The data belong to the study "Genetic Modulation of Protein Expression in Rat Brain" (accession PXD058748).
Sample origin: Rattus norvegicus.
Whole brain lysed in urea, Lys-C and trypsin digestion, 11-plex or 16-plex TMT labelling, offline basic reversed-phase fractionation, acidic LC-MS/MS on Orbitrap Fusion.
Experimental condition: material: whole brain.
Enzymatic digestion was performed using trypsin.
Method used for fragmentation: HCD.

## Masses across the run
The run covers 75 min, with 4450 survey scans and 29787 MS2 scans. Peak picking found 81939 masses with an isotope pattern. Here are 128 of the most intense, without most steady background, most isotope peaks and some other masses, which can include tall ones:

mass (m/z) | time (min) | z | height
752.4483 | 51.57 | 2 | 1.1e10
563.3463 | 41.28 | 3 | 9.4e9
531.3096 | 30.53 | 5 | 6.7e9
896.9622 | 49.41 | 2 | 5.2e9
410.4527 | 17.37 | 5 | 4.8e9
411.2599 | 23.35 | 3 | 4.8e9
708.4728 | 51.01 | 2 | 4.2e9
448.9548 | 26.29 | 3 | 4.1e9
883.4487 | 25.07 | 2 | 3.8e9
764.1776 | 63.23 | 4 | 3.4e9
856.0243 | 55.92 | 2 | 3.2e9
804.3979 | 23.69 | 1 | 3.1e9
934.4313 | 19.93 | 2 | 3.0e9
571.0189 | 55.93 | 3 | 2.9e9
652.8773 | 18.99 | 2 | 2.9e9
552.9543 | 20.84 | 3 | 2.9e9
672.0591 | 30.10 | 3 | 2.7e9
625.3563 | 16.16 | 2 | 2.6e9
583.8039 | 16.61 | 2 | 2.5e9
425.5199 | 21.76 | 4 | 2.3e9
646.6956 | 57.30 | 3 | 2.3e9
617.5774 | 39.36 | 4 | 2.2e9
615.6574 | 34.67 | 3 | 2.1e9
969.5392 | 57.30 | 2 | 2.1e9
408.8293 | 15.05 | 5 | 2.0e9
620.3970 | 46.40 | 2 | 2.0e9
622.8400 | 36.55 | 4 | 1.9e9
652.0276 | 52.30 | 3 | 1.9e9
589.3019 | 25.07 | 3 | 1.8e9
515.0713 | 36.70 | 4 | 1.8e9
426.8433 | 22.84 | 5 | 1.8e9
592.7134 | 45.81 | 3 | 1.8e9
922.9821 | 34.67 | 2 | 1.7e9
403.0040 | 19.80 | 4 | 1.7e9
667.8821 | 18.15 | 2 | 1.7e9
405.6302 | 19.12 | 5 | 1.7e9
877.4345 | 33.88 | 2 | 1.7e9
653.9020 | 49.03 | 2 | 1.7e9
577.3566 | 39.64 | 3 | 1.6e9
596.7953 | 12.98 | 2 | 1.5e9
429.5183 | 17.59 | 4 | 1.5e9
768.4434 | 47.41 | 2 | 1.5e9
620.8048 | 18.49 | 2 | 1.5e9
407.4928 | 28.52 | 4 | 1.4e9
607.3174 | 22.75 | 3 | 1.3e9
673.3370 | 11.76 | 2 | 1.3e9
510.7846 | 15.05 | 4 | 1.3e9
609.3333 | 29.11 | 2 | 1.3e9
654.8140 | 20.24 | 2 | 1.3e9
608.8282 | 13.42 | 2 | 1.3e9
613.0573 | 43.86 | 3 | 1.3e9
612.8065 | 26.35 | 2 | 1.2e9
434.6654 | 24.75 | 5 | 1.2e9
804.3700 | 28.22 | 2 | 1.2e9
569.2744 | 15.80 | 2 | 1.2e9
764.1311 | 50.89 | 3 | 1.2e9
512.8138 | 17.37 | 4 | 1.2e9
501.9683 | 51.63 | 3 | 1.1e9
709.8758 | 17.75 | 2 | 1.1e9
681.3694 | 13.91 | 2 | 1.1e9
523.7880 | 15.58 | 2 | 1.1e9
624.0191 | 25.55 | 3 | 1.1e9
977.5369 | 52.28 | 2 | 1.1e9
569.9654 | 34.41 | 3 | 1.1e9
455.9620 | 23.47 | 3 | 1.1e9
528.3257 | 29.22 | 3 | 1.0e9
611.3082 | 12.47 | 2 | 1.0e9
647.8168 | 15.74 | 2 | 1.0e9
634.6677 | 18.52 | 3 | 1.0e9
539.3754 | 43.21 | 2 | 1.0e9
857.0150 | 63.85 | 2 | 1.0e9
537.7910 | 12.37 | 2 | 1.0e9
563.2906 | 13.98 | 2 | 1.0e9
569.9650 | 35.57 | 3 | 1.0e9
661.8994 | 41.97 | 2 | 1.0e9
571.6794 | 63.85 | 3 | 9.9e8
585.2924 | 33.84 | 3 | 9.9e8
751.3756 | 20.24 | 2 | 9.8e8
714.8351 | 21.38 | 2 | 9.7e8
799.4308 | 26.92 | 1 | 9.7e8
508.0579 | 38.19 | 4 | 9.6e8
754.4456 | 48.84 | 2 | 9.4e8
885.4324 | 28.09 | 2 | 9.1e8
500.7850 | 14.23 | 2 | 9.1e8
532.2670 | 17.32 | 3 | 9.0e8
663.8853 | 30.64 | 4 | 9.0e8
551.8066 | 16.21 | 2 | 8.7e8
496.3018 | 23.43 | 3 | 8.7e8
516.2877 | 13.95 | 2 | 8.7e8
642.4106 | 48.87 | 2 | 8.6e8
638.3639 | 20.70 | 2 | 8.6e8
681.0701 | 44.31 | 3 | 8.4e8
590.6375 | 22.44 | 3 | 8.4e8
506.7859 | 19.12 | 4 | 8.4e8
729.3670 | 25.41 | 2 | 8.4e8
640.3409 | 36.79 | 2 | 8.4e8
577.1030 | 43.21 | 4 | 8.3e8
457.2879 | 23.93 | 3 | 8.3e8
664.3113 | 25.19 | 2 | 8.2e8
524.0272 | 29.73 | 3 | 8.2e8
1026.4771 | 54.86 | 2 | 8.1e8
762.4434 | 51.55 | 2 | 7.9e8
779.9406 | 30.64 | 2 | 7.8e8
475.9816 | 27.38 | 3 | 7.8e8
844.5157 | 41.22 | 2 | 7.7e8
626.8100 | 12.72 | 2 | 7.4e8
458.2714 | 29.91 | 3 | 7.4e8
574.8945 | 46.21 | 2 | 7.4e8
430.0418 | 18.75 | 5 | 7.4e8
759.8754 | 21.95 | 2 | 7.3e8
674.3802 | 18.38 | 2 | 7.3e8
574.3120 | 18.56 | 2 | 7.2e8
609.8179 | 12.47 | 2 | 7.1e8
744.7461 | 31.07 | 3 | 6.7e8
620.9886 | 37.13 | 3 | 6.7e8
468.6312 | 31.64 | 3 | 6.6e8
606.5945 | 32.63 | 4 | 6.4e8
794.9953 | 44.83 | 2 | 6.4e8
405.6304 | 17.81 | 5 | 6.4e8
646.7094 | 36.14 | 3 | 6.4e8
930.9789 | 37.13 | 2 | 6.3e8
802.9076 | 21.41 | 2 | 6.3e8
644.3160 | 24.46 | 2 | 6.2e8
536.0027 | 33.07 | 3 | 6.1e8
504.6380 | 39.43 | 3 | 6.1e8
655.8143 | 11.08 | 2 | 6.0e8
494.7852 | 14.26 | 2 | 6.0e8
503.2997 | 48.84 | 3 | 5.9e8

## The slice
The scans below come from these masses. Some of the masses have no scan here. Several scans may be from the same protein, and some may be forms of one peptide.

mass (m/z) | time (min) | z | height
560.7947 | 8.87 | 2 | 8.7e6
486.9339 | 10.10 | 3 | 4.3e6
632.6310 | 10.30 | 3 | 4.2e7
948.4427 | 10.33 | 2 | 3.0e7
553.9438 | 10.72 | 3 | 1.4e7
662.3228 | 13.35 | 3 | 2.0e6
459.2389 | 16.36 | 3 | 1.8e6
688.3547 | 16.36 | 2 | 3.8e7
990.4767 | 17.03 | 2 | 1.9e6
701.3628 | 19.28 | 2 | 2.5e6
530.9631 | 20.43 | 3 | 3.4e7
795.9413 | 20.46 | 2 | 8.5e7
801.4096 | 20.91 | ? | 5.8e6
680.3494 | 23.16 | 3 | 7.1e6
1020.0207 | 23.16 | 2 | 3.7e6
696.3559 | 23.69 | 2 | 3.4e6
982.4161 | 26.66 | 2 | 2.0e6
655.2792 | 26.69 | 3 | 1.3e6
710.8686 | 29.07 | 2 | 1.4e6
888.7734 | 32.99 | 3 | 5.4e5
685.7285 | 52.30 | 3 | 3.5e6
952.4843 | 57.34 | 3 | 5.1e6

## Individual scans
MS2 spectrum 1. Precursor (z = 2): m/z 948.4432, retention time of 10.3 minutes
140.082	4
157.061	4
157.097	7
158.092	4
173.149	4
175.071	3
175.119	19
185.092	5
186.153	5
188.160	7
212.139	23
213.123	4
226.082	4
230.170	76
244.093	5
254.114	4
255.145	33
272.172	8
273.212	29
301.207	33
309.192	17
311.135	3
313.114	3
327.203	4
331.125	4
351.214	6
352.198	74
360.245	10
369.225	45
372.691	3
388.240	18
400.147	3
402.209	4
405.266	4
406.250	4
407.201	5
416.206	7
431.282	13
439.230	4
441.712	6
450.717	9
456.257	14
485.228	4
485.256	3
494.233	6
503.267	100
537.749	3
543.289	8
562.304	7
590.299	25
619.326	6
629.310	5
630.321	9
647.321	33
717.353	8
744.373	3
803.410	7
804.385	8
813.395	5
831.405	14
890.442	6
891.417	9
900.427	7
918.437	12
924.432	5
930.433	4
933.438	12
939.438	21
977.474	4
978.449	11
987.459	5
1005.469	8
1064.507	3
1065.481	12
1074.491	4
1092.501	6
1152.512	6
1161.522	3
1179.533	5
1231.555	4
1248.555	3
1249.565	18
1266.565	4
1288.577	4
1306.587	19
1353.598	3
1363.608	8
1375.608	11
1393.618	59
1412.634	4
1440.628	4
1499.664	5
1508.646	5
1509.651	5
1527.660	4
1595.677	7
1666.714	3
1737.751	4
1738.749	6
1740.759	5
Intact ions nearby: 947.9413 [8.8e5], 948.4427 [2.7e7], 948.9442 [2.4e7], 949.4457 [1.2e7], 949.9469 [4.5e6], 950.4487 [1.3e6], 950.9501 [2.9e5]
Fragment matches:
175.119 → y1+
272.172 → y2+
369.225 → y3+
456.257 → y4+
543.289 → y5+
630.321 → y6+
717.353 → y7+
804.385 → y8+
891.417 → y9+
978.449 → y10+
1065.481 → y11+
1152.512 → y12+
1249.565 → y13+
1306.587 → y14+
1393.618 → y15+
1508.646 → y16+
1595.677 → y17+
301.207 → b1+
388.240 → b2+
503.267 → b3+
590.299 → b4+
647.321 → b5+
744.373 → b6+
831.405 → b7+
918.437 → b8+
1005.469 → b9+
1092.501 → b10+
1179.533 → b11+
1266.565 → b12+
1353.598 → b13+
1440.628 → b14+
1527.660 → b15+
158.092 → y1-NH3+
255.145 → y2-NH3+
351.214 → y3-H2O+
352.198 → y3-NH3+
439.230 → y4-NH3+
1231.555 → y13-H2O+
1288.577 → y14-H2O+
1375.608 → y15-H2O+
485.256 → b3-H2O+
629.310 → b5-H2O+
813.395 → b7-H2O+
900.427 → b8-H2O+
987.459 → b9-H2O+
1074.491 → b10-H2O+
1161.522 → b11-H2O+
1248.555 → b12-H2O+
1509.651 → b15-H2O+
273.212 → a1+
360.245 → a2+
562.304 → a4+
619.326 → a5+
803.410 → a7+
890.442 → a8+
977.474 → a9+
1064.507 → a10+
1412.634 → a14+
1499.664 → a15+
939.438 → precursor-H2O++
157.061 → int. SS-H2O
157.097 → int. PS-CO
175.071 → int. SS
185.092 → int. PS
230.170 → intact tag
Shortlist:
- (+229.16)-ASDSGPSSSSSSSSSPPR, very high, 99%
Source protein: Drebrin (Dbn1, Q07266)

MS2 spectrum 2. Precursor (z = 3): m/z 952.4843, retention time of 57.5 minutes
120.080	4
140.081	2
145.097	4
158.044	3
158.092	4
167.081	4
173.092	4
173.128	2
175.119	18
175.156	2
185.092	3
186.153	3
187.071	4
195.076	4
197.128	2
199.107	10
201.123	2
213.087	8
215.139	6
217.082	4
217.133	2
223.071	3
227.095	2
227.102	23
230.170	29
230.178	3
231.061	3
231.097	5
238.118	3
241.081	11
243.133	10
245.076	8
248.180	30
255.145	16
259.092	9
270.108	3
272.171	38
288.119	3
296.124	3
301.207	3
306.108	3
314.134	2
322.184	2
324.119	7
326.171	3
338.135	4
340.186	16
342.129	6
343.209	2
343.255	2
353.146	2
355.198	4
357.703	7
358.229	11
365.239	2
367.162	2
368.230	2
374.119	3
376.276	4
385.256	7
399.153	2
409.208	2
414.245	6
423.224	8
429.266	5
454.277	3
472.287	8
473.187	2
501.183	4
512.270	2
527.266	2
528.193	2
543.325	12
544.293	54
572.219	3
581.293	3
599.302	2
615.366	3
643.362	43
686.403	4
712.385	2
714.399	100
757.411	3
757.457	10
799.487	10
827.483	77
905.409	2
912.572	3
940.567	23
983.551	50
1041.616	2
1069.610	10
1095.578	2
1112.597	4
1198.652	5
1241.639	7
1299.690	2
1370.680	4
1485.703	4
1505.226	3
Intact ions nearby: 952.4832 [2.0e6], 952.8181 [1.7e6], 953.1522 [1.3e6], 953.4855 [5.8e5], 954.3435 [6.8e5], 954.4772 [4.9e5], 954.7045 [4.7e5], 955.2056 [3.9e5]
Fragment matches:
175.119 → y1+
272.171 → y2+
385.256 → y3+
472.287 → y4+
543.325 → y5+
757.457 → y7+
983.551 → y9+
1112.597 → y10+
1241.639 → y11+
1370.680 → y12+
1485.703 → y13+
358.229 → b1+
429.266 → b2+
544.293 → b3+
643.362 → b4+
714.399 → b5+
827.483 → b6+
940.567 → b7+
1069.610 → b8+
1198.652 → b9+
1299.690 → b10+
158.092 → y1-NH3+
255.145 → y2-NH3+
368.230 → y3-NH3+
454.277 → y4-H2O+
1095.578 → y10-NH3+
527.266 → b3-NH3+
615.366 → a4+
686.403 → a5+
799.487 → a6+
912.572 → a7+
1041.616 → a8+
145.097 → int. TA-CO
173.092 → int. TA
173.128 → int. SL-CO
187.071 → int. AD
197.128 → int. LT-H2O
199.107 → int. EP-CO
201.123 → int. SL
213.087 → int. ET-H2O
215.139 → int. LT
217.082 → int. DE-CO
227.102 → int. EP
231.097 → int. ET
241.081 → int. EE-H2O
243.133 → int. LE
245.076 → int. DE
259.092 → int. EE
270.108 → int. TAD-H2O
288.119 → int. TAD
340.186 → int. PEL
374.119 → int. DEE
512.270 → int. PELTA
599.302 → int. PELTAS
230.170 → intact tag
Shortlist:
- (+229.16)-QADVALLEETADEEEPELTASLPR, very high, 99%
Source protein: E3 ubiquitin-protein ligase TRIM32 (Trim32, Q66H79)

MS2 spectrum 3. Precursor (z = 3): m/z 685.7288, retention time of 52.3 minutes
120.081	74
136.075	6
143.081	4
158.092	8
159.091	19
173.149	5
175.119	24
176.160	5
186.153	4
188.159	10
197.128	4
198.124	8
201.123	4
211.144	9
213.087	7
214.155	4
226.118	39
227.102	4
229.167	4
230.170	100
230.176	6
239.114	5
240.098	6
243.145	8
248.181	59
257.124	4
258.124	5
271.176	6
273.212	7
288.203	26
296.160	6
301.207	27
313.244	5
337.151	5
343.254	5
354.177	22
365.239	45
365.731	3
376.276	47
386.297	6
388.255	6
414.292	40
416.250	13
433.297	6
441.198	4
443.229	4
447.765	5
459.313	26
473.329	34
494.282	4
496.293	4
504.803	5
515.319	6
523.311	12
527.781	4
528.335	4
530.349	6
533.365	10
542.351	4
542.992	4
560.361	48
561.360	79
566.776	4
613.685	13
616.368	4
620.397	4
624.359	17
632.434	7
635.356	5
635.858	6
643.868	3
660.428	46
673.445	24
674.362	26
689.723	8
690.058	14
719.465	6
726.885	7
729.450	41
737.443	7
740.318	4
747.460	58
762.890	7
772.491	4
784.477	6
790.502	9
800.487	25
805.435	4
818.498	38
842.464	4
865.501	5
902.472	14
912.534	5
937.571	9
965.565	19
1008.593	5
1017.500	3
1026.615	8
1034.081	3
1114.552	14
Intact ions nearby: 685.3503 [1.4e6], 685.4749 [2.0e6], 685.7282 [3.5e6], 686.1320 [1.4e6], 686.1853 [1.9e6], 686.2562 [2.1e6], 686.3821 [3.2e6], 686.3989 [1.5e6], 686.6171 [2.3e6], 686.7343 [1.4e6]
Fragment matches:
376.276 → y1+
523.311 → y2+
624.359 → y3+
737.443 → y4+
865.501 → y5+
301.207 → b1+
414.292 → b2+
561.360 → b3+
660.428 → b4+
747.460 → b5+
818.498 → b6+
965.565 → b7+
459.313 → y2-CH4SO+
560.361 → y3-CH4SO+
673.445 → y4-CH4SO+
1026.615 → y7-CH4SO+
729.450 → b5-H2O+
800.487 → b6-H2O+
273.212 → a1+
386.297 → a2+
533.365 → a3+
632.434 → a4+
719.465 → a5+
790.502 → a6+
937.571 → a7+
354.177 → int. PQQ
120.081 → Imm-F
230.170 → intact tag
Shortlist:
- (+229.16)-ALFVSAFPQQLTM(+15.99)K(+229.16), very high, 99%
Source protein: Enhancer trap locus 4 (Etl4, A0A8I6GEH8)

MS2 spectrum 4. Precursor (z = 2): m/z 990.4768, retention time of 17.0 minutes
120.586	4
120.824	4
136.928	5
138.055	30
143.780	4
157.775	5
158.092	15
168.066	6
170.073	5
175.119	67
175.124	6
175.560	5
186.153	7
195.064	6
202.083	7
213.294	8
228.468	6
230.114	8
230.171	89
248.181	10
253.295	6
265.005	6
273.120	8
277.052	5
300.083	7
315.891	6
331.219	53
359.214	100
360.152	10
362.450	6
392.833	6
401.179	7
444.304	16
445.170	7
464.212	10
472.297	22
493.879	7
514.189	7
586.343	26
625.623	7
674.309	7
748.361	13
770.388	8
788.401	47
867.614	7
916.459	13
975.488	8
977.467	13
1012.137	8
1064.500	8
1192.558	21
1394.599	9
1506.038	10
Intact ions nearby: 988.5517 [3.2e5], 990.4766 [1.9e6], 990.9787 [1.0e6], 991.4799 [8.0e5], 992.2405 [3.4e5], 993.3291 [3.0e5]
Fragment matches:
175.119 → y1+
464.212 → y4+
748.361 → y7+
977.467 → y9+
1064.500 → y10+
1192.558 → y11+
359.214 → b1+
472.297 → b2+
586.343 → b3+
788.401 → b5+
916.459 → b6+
158.092 → y1-NH3+
273.120 → y2-NH3+
360.152 → y3-NH3+
674.309 → y6-NH3+
770.388 → b5-H2O+
331.219 → a1+
444.304 → a2+
202.083 → int. NS
230.114 → int. TQ
401.179 → int. TQGN
445.170 → int. NSDQ
230.171 → intact tag
Shortlist:
- (+229.16)-EINSDQSTQGNISSDR, very high, 99%
Source protein: Sister chromatid cohesion protein PDS5 homolog A (Pds5a, A4L9P7)

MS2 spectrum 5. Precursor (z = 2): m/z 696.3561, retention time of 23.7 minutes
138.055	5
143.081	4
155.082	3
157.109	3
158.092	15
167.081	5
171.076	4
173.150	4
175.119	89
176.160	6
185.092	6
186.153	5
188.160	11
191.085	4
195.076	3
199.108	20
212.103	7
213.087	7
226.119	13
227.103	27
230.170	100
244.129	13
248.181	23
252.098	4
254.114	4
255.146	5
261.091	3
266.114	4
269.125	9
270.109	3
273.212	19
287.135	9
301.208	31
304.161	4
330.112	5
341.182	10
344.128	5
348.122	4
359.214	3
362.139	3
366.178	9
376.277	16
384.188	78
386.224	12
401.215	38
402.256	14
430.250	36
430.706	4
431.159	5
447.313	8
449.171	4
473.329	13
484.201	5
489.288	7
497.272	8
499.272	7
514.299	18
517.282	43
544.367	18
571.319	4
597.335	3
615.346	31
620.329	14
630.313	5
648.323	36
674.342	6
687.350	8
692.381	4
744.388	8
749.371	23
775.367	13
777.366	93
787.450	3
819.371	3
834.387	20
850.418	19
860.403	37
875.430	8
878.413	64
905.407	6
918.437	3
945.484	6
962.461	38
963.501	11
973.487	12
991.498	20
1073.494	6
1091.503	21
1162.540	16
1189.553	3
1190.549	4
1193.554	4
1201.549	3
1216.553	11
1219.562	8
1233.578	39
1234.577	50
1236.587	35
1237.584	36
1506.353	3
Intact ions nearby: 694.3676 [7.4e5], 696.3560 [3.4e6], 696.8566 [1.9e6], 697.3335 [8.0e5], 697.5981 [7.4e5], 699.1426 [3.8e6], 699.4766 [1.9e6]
Fragment matches:
175.119 → y1+
304.161 → y2+
401.215 → y3+
514.299 → y4+
615.346 → y5+
744.388 → y6+
875.430 → y7+
962.461 → y8+
1091.503 → y9+
301.208 → b1+
430.250 → b2+
517.282 → b3+
648.323 → b4+
777.366 → b5+
878.413 → b6+
991.498 → b7+
157.109 → y1-H2O+
158.092 → y1-NH3+
287.135 → y2-NH3+
384.188 → y3-NH3+
497.272 → y4-NH3+
597.335 → y5-H2O+
1073.494 → y9-H2O+
499.272 → b3-H2O+
630.313 → b4-H2O+
860.403 → b6-H2O+
973.487 → b7-H2O+
273.212 → a1+
402.256 → a2+
489.288 → a3+
620.329 → a4+
749.371 → a5+
850.418 → a6+
963.501 → a7+
687.350 → precursor-H2O++
199.108 → int. PE-CO
227.103 → int. PE
261.091 → int. ME
330.112 → int. ESM-H2O
344.128 → int. MET-H2O
348.122 → int. ESM
362.139 → int. MET
449.171 → int. SMET
230.170 → intact tag
Shortlist:
- (+229.16)-AESMETLPER, very high, 99%
Source protein: Voltage-gated delayed rectifier potassium channel KCNH1 (Kcnh1, Q63472)

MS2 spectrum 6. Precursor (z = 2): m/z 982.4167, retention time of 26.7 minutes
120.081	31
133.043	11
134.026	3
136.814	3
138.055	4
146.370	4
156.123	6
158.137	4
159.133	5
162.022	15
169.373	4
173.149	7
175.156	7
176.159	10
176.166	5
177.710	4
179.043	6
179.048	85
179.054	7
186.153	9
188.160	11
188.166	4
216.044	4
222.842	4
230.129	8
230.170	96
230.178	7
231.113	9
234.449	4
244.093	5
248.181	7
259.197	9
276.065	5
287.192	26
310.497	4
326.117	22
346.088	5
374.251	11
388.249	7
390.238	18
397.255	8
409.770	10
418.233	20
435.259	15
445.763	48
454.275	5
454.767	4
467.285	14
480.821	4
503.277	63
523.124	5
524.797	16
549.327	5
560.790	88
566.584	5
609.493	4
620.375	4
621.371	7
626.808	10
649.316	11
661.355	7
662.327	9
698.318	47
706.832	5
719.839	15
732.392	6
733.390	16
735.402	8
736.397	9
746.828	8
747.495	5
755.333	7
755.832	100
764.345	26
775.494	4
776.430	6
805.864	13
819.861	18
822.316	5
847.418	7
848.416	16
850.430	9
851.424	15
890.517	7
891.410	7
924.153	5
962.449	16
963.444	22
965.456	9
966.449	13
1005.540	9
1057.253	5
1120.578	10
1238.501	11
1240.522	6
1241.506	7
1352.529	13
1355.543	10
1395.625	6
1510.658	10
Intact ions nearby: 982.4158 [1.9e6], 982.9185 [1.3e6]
Fragment matches:
179.048 → y1+
326.117 → y2+
287.192 → b1+
418.233 → b2+
775.494 → b3+
890.517 → b4+
1005.540 → b5+
1120.578 → b6+
560.790 → b6++
1395.625 → b8+
698.318 → b8++
1510.658 → b9+
755.832 → b9++
819.861 → b10++
746.828 → b9-H2O++
259.197 → a1+
390.238 → a2+
747.495 → a3+
346.088 → int. DDD
120.081 → Imm-F
133.043 → Imm-C(cam)
230.170 → intact tag
Shortlist:
- (+229.16)-GMK(+229.16)DDDC(+57.02)DDQFC(+57.02), very high, 99%
Source protein: Beta-arrestin-2 (Arrb2, P29067)

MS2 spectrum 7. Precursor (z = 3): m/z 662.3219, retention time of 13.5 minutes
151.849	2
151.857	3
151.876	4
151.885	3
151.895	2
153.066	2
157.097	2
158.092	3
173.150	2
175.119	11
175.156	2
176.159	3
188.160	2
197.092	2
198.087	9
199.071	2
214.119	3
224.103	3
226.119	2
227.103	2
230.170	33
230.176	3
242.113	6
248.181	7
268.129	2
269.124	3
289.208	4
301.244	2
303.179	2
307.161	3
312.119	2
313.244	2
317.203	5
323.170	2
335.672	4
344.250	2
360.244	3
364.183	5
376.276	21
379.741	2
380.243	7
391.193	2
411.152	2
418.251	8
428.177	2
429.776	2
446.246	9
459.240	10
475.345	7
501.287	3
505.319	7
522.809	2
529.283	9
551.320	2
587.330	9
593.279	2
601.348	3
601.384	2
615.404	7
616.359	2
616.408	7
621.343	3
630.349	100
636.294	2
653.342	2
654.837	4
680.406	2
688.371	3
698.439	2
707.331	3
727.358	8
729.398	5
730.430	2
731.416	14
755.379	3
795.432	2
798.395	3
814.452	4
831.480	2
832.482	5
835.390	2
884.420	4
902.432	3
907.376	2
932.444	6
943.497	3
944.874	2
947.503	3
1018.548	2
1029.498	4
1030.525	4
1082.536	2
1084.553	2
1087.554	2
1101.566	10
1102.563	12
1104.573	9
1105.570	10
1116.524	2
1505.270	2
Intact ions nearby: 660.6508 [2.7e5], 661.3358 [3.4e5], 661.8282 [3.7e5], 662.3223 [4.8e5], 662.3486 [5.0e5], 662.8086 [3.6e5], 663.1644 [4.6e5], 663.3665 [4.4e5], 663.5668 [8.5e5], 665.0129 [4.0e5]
Fragment matches:
175.119 → y1+
391.193 → y3+
636.294 → y6+
707.331 → y7+
835.390 → y8+
932.444 → y9+
1029.498 → y10+
1116.524 → y11+
459.240 → b3+
727.358 → b7+
798.395 → b8+
158.092 → y1-NH3+
230.170 → intact tag
Shortlist:
- (+229.16)-GGDPGGGAASPPQAASSSER, high, 90%
Source protein: Cadherin-22 (Cdh22, Q63315)

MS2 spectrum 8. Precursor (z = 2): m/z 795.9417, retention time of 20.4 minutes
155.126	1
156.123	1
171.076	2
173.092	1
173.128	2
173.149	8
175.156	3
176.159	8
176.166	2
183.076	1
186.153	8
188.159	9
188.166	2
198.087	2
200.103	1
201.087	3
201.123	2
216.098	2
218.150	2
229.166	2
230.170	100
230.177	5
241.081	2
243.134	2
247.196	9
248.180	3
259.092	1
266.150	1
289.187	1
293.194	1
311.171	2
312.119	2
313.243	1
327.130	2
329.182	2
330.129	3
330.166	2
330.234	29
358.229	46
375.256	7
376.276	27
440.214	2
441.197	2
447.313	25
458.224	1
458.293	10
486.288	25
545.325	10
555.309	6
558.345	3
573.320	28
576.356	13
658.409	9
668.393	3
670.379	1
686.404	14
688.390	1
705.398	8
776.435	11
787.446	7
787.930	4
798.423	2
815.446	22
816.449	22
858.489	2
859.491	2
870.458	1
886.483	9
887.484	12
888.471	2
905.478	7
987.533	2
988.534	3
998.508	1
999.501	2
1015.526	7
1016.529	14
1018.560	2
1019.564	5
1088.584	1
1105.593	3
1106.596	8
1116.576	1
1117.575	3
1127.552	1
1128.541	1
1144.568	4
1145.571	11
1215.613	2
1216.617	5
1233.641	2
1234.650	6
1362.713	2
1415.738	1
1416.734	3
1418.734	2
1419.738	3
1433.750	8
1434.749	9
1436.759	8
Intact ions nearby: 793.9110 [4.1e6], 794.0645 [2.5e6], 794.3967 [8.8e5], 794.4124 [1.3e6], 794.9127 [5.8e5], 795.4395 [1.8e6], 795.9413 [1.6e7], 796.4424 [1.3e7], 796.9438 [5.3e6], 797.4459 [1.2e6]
Fragment matches:
376.276 → y1+
447.313 → y2+
576.356 → y3+
705.398 → y4+
776.435 → y5+
905.478 → y6+
1018.560 → y7+
1105.593 → y8+
358.229 → b1+
486.288 → b2+
573.320 → b3+
686.404 → b4+
815.446 → b5+
886.483 → b6+
1015.526 → b7+
1144.568 → b8+
1215.613 → b9+
558.345 → y3-H2O+
1216.617 → y9-NH3+
555.309 → b3-H2O+
668.393 → b4-H2O+
798.423 → b5-NH3+
998.508 → b7-NH3+
1127.552 → b8-NH3+
330.234 → a1+
458.293 → a2+
545.325 → a3+
658.409 → a4+
787.446 → a5+
858.489 → a6+
987.533 → a7+
1116.576 → a8+
173.092 → int. EA-CO
173.128 → int. SL-CO
183.076 → int. EA-H2O
198.087 → int. QS-H2O
201.087 → int. EA
201.123 → int. SL
216.098 → int. QS
241.081 → int. EE-H2O
243.134 → int. LE
259.092 → int. EE
311.171 → int. QSL-H2O
312.119 → int. EAE-H2O
329.182 → int. QSL
330.129 → int. EAE
330.166 → int. SLE
458.224 → int. QSLE
230.170 → intact tag
816.449 → b5+ iso1
Shortlist:
- (+229.16)-QQSLEAEEAK(+229.16), very high, 99%
Source protein: Drebrin (Dbn1, Q07266)

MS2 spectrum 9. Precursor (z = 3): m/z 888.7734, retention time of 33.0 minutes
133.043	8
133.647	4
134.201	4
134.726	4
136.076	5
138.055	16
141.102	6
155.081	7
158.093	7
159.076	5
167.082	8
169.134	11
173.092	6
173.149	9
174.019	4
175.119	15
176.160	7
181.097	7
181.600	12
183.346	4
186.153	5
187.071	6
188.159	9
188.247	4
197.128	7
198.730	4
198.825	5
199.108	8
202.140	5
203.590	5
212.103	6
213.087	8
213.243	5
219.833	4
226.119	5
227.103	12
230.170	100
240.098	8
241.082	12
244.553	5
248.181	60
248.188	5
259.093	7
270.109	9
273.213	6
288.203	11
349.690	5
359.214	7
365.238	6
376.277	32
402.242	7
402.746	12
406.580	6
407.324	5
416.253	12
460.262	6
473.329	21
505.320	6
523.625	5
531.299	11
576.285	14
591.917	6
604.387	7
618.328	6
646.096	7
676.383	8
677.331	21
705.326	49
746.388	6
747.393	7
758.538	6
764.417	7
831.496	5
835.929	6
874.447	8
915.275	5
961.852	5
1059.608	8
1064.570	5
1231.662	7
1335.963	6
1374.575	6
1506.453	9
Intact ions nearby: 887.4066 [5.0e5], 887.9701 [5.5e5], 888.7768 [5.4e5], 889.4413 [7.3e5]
Fragment matches:
376.277 → y1+
604.387 → y3+
764.417 → y4+
1059.608 → y7+
359.214 → b1+
460.262 → b2+
531.299 → b3+
618.328 → b4+
746.388 → b5+
874.447 → b6+
747.393 → y4-NH3+
133.043 → Imm-C(cam)
230.170 → intact tag
Shortlist:
- (+229.16)-ETASQQEGTEGEEPVVC(+57.02)LDK(+229.16), high, 90%
Source protein: Enhancer trap locus 4 (Etl4, A0A8I6GEH8)

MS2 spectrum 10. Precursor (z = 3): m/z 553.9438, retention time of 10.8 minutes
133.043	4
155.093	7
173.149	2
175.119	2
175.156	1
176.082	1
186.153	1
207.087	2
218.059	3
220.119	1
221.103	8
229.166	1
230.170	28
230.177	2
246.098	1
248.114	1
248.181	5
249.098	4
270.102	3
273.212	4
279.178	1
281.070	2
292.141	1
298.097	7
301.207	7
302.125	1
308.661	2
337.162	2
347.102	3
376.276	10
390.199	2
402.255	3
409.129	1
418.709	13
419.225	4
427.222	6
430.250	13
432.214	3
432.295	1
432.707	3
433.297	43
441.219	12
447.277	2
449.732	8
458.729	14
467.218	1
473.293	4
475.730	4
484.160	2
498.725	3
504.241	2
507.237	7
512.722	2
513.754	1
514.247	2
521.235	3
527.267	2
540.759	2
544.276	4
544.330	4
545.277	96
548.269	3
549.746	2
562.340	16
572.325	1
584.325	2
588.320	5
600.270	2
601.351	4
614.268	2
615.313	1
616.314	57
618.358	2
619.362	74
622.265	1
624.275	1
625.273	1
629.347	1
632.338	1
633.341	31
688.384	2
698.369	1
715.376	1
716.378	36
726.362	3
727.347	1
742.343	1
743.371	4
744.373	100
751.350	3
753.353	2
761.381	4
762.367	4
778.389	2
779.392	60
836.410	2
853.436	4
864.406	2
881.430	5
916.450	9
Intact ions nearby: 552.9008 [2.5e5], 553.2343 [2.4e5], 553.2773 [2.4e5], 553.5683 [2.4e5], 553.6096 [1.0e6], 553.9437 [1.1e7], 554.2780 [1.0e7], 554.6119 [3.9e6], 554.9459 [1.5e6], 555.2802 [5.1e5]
Fragment matches:
376.276 → y1+
433.297 → y2+
562.340 → y3+
619.362 → y4+
779.392 → y5+
390.199 → y5++
916.450 → y6+
458.729 → y6++
301.207 → b1+
430.250 → b2+
545.277 → b3+
616.314 → b4+
744.373 → b5+
881.430 → b6+
441.219 → b6++
521.235 → b7++
549.746 → b8++
614.268 → b9++
544.330 → y3-H2O+
601.351 → y4-H2O+
761.381 → y5-H2O+
762.367 → y5-NH3+
513.754 → y7-H2O++
514.247 → y7-NH3++
527.267 → b3-H2O+
726.362 → b5-H2O+
727.347 → b5-NH3+
864.406 → b6-NH3+
432.214 → b6-H2O++
432.707 → b6-NH3++
512.722 → b7-NH3++
273.212 → a1+
402.255 → a2+
588.320 → a4+
716.378 → a5+
853.436 → a6+
548.269 → precursor-NH3+++
218.059 → int. C(+57.02)G
270.102 → int. HC(+57.02)-CO
298.097 → int. HC(+57.02)
337.162 → int. AQH
347.102 → int. C(+57.02)GE
484.160 → int. HC(+57.02)GE
133.043 → Imm-C(cam)
230.170 → intact tag
Shortlist:
- (+229.16)-AEDAQHC(+57.02)GEGK(+229.16), very high, 99%
Source protein: Sodium-coupled neutral amino acid transporter 3 (Slc38a3, Q9JHZ9)

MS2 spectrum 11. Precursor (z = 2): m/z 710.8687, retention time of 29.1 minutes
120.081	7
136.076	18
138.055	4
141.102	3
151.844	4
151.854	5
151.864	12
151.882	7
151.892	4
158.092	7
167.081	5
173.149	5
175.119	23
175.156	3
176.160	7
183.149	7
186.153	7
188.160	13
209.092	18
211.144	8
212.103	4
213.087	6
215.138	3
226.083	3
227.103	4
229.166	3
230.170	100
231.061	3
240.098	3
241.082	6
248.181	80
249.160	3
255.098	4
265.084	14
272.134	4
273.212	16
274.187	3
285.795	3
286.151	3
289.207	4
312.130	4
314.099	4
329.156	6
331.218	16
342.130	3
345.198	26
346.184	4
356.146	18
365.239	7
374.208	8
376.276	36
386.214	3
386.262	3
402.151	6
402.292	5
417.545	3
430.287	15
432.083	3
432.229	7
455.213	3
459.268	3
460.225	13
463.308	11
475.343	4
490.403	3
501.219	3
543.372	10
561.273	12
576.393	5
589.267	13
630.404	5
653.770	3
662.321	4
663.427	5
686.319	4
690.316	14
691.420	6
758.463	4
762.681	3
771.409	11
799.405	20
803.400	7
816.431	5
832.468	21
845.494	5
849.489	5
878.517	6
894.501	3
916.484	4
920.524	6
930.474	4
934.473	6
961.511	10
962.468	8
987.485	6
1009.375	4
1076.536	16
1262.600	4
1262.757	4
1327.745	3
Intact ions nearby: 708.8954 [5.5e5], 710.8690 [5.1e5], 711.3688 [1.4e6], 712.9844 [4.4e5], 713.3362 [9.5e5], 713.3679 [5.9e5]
Fragment matches:
175.119 → y1+
346.184 → y3+
459.268 → y4+
832.468 → y7+
961.511 → y8+
1076.536 → y9+
345.198 → b1+
460.225 → b2+
589.267 → b3+
686.319 → b4+
799.405 → b5+
962.468 → b6+
158.092 → y1-NH3+
272.134 → y2-NH3+
329.156 → y3-NH3+
432.229 → a2+
561.273 → a3+
771.409 → a5+
934.473 → a6+
342.130 → int. DEP
374.208 → int. PLY
455.213 → int. DEPL
136.076 → Imm-Y
230.170 → intact tag
Shortlist:
- (+229.16)-DDEPLYIGNR, very high, 99%
Source protein: Isoform 2 of Neurofascin (Nfasc, P97685-2) (or a close relative)

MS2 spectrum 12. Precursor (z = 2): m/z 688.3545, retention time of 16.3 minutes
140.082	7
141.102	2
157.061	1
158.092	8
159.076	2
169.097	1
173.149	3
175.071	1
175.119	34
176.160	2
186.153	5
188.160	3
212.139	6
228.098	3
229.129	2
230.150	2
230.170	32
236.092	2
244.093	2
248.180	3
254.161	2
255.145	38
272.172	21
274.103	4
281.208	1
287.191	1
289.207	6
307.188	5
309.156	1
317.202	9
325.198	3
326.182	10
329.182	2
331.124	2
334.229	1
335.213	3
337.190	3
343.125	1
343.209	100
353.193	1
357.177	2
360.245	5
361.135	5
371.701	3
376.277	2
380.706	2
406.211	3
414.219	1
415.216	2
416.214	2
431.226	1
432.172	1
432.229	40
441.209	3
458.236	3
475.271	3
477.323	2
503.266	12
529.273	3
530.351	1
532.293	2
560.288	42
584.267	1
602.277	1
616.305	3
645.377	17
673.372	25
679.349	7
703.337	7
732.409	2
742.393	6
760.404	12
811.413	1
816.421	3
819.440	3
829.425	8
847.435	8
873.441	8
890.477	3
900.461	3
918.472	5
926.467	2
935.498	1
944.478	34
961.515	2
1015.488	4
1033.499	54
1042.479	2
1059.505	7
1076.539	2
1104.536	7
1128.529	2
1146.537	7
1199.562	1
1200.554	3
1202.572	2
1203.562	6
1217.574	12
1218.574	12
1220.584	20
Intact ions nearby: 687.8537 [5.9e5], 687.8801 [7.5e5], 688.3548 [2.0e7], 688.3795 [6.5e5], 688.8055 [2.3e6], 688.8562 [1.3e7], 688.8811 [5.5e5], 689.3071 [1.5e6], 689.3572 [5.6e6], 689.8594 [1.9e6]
Fragment matches:
175.119 → y1+
272.172 → y2+
343.209 → y3+
458.236 → y4+
529.273 → y5+
616.305 → y6+
703.337 → y7+
816.421 → y8+
873.441 → y9+
944.478 → y10+
1059.505 → y11+
317.202 → b1+
432.229 → b2+
503.266 → b3+
560.288 → b4+
673.372 → b5+
760.404 → b6+
847.435 → b7+
918.472 → b8+
1033.499 → b9+
1104.536 → b10+
158.092 → y1-NH3+
254.161 → y2-H2O+
255.145 → y2-NH3+
325.198 → y3-H2O+
326.182 → y3-NH3+
441.209 → y4-NH3+
926.467 → y10-H2O+
1042.479 → y11-NH3+
414.219 → b2-H2O+
742.393 → b6-H2O+
829.425 → b7-H2O+
900.461 → b8-H2O+
1015.488 → b9-H2O+
289.207 → a1+
475.271 → a3+
532.293 → a4+
645.377 → a5+
732.409 → a6+
819.440 → a7+
890.477 → a8+
1076.539 → a10+
679.349 → precursor-H2O++
141.102 → int. AP-CO
157.061 → int. SS-H2O
159.076 → int. SA
169.097 → int. AP
175.071 → int. SS
244.093 → int. DAG
274.103 → int. SAD
329.182 → int. AGIS
357.177 → int. DAGI
361.135 → int. SSAD
230.170 → intact tag
Shortlist:
- (+229.16)-SDAGISSADAPR, very high, 99%
Source protein: Leucine rich repeat neuronal 6A, isoform CRA_a (Lingo1, A6J4R0)

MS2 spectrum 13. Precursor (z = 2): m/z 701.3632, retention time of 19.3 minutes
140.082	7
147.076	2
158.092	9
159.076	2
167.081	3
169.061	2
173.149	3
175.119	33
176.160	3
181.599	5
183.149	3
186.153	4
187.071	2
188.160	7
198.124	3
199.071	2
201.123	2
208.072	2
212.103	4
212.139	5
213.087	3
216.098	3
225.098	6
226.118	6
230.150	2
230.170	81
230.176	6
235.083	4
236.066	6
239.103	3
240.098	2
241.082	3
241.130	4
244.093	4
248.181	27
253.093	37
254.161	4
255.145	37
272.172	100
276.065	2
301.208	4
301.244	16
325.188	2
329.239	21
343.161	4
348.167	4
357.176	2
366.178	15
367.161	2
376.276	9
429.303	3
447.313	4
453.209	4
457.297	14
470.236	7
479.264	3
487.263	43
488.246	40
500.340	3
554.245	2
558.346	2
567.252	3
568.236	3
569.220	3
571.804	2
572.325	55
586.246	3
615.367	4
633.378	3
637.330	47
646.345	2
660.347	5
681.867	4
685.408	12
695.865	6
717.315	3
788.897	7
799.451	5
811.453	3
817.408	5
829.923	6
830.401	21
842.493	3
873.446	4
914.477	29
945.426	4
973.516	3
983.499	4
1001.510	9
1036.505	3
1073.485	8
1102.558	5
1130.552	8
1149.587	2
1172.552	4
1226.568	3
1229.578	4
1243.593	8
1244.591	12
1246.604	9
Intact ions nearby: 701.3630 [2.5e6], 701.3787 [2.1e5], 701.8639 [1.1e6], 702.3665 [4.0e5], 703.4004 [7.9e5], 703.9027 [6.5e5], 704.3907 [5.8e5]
Fragment matches:
175.119 → y1+
272.172 → y2+
488.246 → y4+
717.315 → y6+
830.401 → y7+
945.426 → y8+
1073.485 → y9+
329.239 → b1+
457.297 → b2+
572.325 → b3+
685.408 → b4+
799.451 → b5+
914.477 → b6+
1001.510 → b7+
1130.552 → b8+
158.092 → y1-NH3+
254.161 → y2-H2O+
255.145 → y2-NH3+
470.236 → y4-H2O+
586.246 → y5-NH3+
983.499 → b7-H2O+
301.244 → a1+
429.303 → a2+
973.516 → a7+
1102.558 → a8+
216.098 → int. QD-CO
244.093 → int. QD
343.161 → int. DIN
357.176 → int. QDI
230.170 → intact tag
Shortlist:
- (+229.16)-VQDINDSEPR, very high, 99%
Source protein: Cadherin-22 (Cdh22, Q63315)

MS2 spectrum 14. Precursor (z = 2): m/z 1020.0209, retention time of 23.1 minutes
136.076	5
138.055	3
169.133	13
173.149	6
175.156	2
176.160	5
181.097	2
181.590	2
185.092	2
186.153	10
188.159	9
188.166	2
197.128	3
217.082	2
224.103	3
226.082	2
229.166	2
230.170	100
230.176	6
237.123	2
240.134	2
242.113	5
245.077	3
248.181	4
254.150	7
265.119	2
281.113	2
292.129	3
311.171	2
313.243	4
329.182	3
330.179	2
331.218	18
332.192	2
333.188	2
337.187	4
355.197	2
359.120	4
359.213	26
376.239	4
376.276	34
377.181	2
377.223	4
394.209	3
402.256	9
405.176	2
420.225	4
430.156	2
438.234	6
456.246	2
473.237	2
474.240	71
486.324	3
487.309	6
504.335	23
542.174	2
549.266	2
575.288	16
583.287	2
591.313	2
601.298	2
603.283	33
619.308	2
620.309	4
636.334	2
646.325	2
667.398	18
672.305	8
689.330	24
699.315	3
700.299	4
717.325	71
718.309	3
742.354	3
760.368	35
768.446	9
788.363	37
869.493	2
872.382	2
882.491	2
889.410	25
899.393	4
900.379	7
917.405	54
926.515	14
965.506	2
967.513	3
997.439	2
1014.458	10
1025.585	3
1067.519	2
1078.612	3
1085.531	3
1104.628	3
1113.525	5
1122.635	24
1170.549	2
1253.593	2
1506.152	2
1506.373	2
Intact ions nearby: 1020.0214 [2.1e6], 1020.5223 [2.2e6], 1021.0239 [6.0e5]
Fragment matches:
376.276 → y1+
504.335 → y2+
667.398 → y3+
768.446 → y4+
869.493 → y5+
926.515 → y6+
1025.585 → y7+
1122.635 → y8+
359.213 → b1+
474.240 → b2+
603.283 → b3+
717.325 → b4+
788.363 → b5+
917.405 → b6+
1014.458 → b7+
1113.525 → b8+
1170.549 → b9+
486.324 → y2-H2O+
487.309 → y2-NH3+
1104.628 → y8-H2O+
699.315 → b4-H2O+
700.299 → b4-NH3+
899.393 → b6-H2O+
900.379 → b6-NH3+
997.439 → b7-NH3+
1253.593 → b10-H2O+
331.218 → a1+
575.288 → a3+
689.330 → a4+
760.368 → a5+
889.410 → a6+
1085.531 → a8+
169.133 → int. PV-CO
197.128 → int. PV
217.082 → int. DE-CO
237.123 → int. TY-CO
245.077 → int. DE
254.150 → int. PVG
265.119 → int. TY
292.129 → int. YQ
355.197 → int. PVGT
359.120 → int. DEN
430.156 → int. DENA
456.246 → int. PVGTT
619.308 → int. PVGTTY
136.076 → Imm-Y
230.170 → intact tag
Shortlist:
- (+229.16)-EDENAEPVGTTYQK(+229.16), very high, 99%
Source protein: Drebrin (Dbn1, Q07266)

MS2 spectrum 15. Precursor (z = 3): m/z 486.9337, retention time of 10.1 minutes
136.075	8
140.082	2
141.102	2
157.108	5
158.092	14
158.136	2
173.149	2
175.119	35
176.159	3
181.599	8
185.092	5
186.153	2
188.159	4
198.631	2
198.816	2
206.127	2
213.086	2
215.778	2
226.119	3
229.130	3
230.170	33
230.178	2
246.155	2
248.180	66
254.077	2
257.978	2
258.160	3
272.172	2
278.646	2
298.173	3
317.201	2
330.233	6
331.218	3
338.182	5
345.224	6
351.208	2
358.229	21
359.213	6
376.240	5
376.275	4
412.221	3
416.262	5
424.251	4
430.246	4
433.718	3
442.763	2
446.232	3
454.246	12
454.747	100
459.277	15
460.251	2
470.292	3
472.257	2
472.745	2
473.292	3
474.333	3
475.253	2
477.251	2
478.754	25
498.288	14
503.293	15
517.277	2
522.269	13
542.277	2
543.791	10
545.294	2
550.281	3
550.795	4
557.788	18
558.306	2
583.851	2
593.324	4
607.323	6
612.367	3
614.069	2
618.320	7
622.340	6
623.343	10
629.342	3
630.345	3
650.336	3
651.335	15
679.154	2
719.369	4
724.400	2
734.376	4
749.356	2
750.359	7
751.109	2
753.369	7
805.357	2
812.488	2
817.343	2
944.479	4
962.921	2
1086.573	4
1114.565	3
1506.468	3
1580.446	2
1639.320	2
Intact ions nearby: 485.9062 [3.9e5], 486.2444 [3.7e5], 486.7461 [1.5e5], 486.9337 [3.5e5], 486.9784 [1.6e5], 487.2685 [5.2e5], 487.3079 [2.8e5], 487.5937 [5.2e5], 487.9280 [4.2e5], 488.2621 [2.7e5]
Fragment matches:
175.119 → y1+
246.155 → y2+
345.224 → y3+
416.262 → y4+
503.293 → y5+
618.320 → y6+
719.369 → y7+
944.479 → y9+
472.745 → y9++
550.795 → y10++
359.213 → b1+
258.160 → b2++
612.367 → b3+
478.754 → b6++
522.269 → b7++
1114.565 → b8+
557.788 → b8++
607.323 → b9++
157.108 → y1-H2O+
158.092 → y1-NH3+
229.130 → y2-NH3+
542.277 → y10-NH3++
498.288 → b2-NH3+
298.173 → b3-NH3++
331.218 → a1+
1086.573 → a8+
230.170 → intact tag
Shortlist:
- (+229.16)-ERPQTDSAVAR, very high, 99%
Source protein: R3H domain and coiled-coil containing 1 (R3hcc1, F1LZB0)

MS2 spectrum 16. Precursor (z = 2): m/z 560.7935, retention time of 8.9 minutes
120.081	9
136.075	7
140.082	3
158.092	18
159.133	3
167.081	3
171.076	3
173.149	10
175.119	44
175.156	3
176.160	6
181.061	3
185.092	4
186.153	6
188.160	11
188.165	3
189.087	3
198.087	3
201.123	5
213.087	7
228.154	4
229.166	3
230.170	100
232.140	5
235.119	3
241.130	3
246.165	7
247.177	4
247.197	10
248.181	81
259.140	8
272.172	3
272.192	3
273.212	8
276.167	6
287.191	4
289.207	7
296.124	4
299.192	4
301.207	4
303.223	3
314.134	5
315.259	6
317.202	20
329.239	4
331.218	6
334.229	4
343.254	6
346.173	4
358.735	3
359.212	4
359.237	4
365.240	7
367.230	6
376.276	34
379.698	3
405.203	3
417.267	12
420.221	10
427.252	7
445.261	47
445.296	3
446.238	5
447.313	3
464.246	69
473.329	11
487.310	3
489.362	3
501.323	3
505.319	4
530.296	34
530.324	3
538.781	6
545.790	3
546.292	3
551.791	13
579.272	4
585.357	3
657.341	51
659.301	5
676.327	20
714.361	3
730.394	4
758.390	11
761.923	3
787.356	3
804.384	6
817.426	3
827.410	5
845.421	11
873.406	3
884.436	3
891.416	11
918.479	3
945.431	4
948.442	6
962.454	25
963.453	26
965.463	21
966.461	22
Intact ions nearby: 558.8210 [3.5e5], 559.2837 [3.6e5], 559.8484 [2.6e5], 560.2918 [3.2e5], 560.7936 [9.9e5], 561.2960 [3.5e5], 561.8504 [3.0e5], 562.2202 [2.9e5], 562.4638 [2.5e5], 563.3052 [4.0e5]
Fragment matches:
175.119 → y1+
276.167 → y2+
464.246 → y4+
579.272 → y5+
676.327 → y6+
804.384 → y7+
317.202 → b1+
445.261 → b2+
657.341 → b4+
758.390 → b5+
845.421 → b6+
158.092 → y1-NH3+
259.140 → y2-NH3+
346.173 → y3-NH3+
446.238 → y4-H2O+
659.301 → y6-NH3+
787.356 → y7-NH3+
427.252 → b2-H2O+
827.410 → b6-H2O+
289.207 → a1+
417.267 → a2+
730.394 → a5+
817.426 → a6+
551.791 → precursor-H2O++
296.124 → int. PDT-H2O
314.134 → int. PDT
230.170 → intact tag
Shortlist:
- (+229.16)-SQPDTSTR, very high, 99%
Source protein: FAD-linked sulfhydryl oxidase ALR (Gfer, Q63042)

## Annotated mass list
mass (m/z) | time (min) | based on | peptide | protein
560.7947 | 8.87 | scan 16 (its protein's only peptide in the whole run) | (+229.16)-SQPDTSTR | Gfer (rests on one peptide)
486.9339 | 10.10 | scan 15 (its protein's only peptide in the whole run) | (+229.16)-ERPQTDSAVAR | R3hcc1 (rests on one peptide)
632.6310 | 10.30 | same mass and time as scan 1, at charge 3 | (+229.16)-ASDSGPSSSSSSSSSPPR | Dbn1
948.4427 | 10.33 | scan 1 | (+229.16)-ASDSGPSSSSSSSSSPPR | Dbn1
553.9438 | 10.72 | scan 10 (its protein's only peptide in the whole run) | (+229.16)-AEDAQHC(+57.02)GEGK(+229.16) | Slc38a3 (rests on one peptide)
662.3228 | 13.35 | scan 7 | (+229.16)-GGDPGGGAASPPQAASSSER | Cdh22
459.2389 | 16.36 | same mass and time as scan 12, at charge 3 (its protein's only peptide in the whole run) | (+229.16)-SDAGISSADAPR | Lingo1 (rests on one peptide)
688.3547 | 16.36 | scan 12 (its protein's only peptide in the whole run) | (+229.16)-SDAGISSADAPR | Lingo1 (rests on one peptide)
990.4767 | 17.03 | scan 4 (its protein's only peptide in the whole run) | (+229.16)-EINSDQSTQGNISSDR | Pds5a (rests on one peptide)
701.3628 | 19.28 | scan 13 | (+229.16)-VQDINDSEPR | Cdh22
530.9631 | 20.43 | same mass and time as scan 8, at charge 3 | (+229.16)-QQSLEAEEAK(+229.16) | Dbn1
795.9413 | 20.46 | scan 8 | (+229.16)-QQSLEAEEAK(+229.16) | Dbn1
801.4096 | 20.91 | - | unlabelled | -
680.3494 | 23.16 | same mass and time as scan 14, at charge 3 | (+229.16)-EDENAEPVGTTYQK(+229.16) | Dbn1
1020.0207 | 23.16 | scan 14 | (+229.16)-EDENAEPVGTTYQK(+229.16) | Dbn1
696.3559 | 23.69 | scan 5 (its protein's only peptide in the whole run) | (+229.16)-AESMETLPER | Kcnh1 (rests on one peptide)
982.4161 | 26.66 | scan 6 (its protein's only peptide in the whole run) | (+229.16)-GMK(+229.16)DDDC(+57.02)DDQFC(+57.02) | Arrb2 (rests on one peptide)
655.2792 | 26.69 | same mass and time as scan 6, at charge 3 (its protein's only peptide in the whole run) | (+229.16)-GMK(+229.16)DDDC(+57.02)DDQFC(+57.02) | Arrb2 (rests on one peptide)
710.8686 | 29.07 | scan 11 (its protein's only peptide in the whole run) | (+229.16)-DDEPLYIGNR | Nfasc (or a close relative) (rests on one peptide)
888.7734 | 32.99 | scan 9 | (+229.16)-ETASQQEGTEGEEPVVC(+57.02)LDK(+229.16) | Etl4
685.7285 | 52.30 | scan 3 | (+229.16)-ALFVSAFPQQLTM(+15.99)K(+229.16) | Etl4
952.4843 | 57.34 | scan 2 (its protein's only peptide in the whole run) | (+229.16)-QADVALLEETADEEEPELTASLPR | Trim32 (rests on one peptide)

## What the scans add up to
- Scans 1, 8 and 14: 3 peptides of Drebrin (Dbn1, Q07266). These scans cover residues 152-165, 239-248 and 328-345 of its 707 residues.
- Scans 3 and 9: 2 peptides of Enhancer trap locus 4 (Etl4, A0A8I6GEH8). These scans cover residues 264-277 and 1476-1495 of its 1992 residues.
- Scans 7 and 13: 2 peptides of Cadherin-22 (Cdh22, Q63315). These scans cover residues 155-164 and 696-715 of its 813 residues.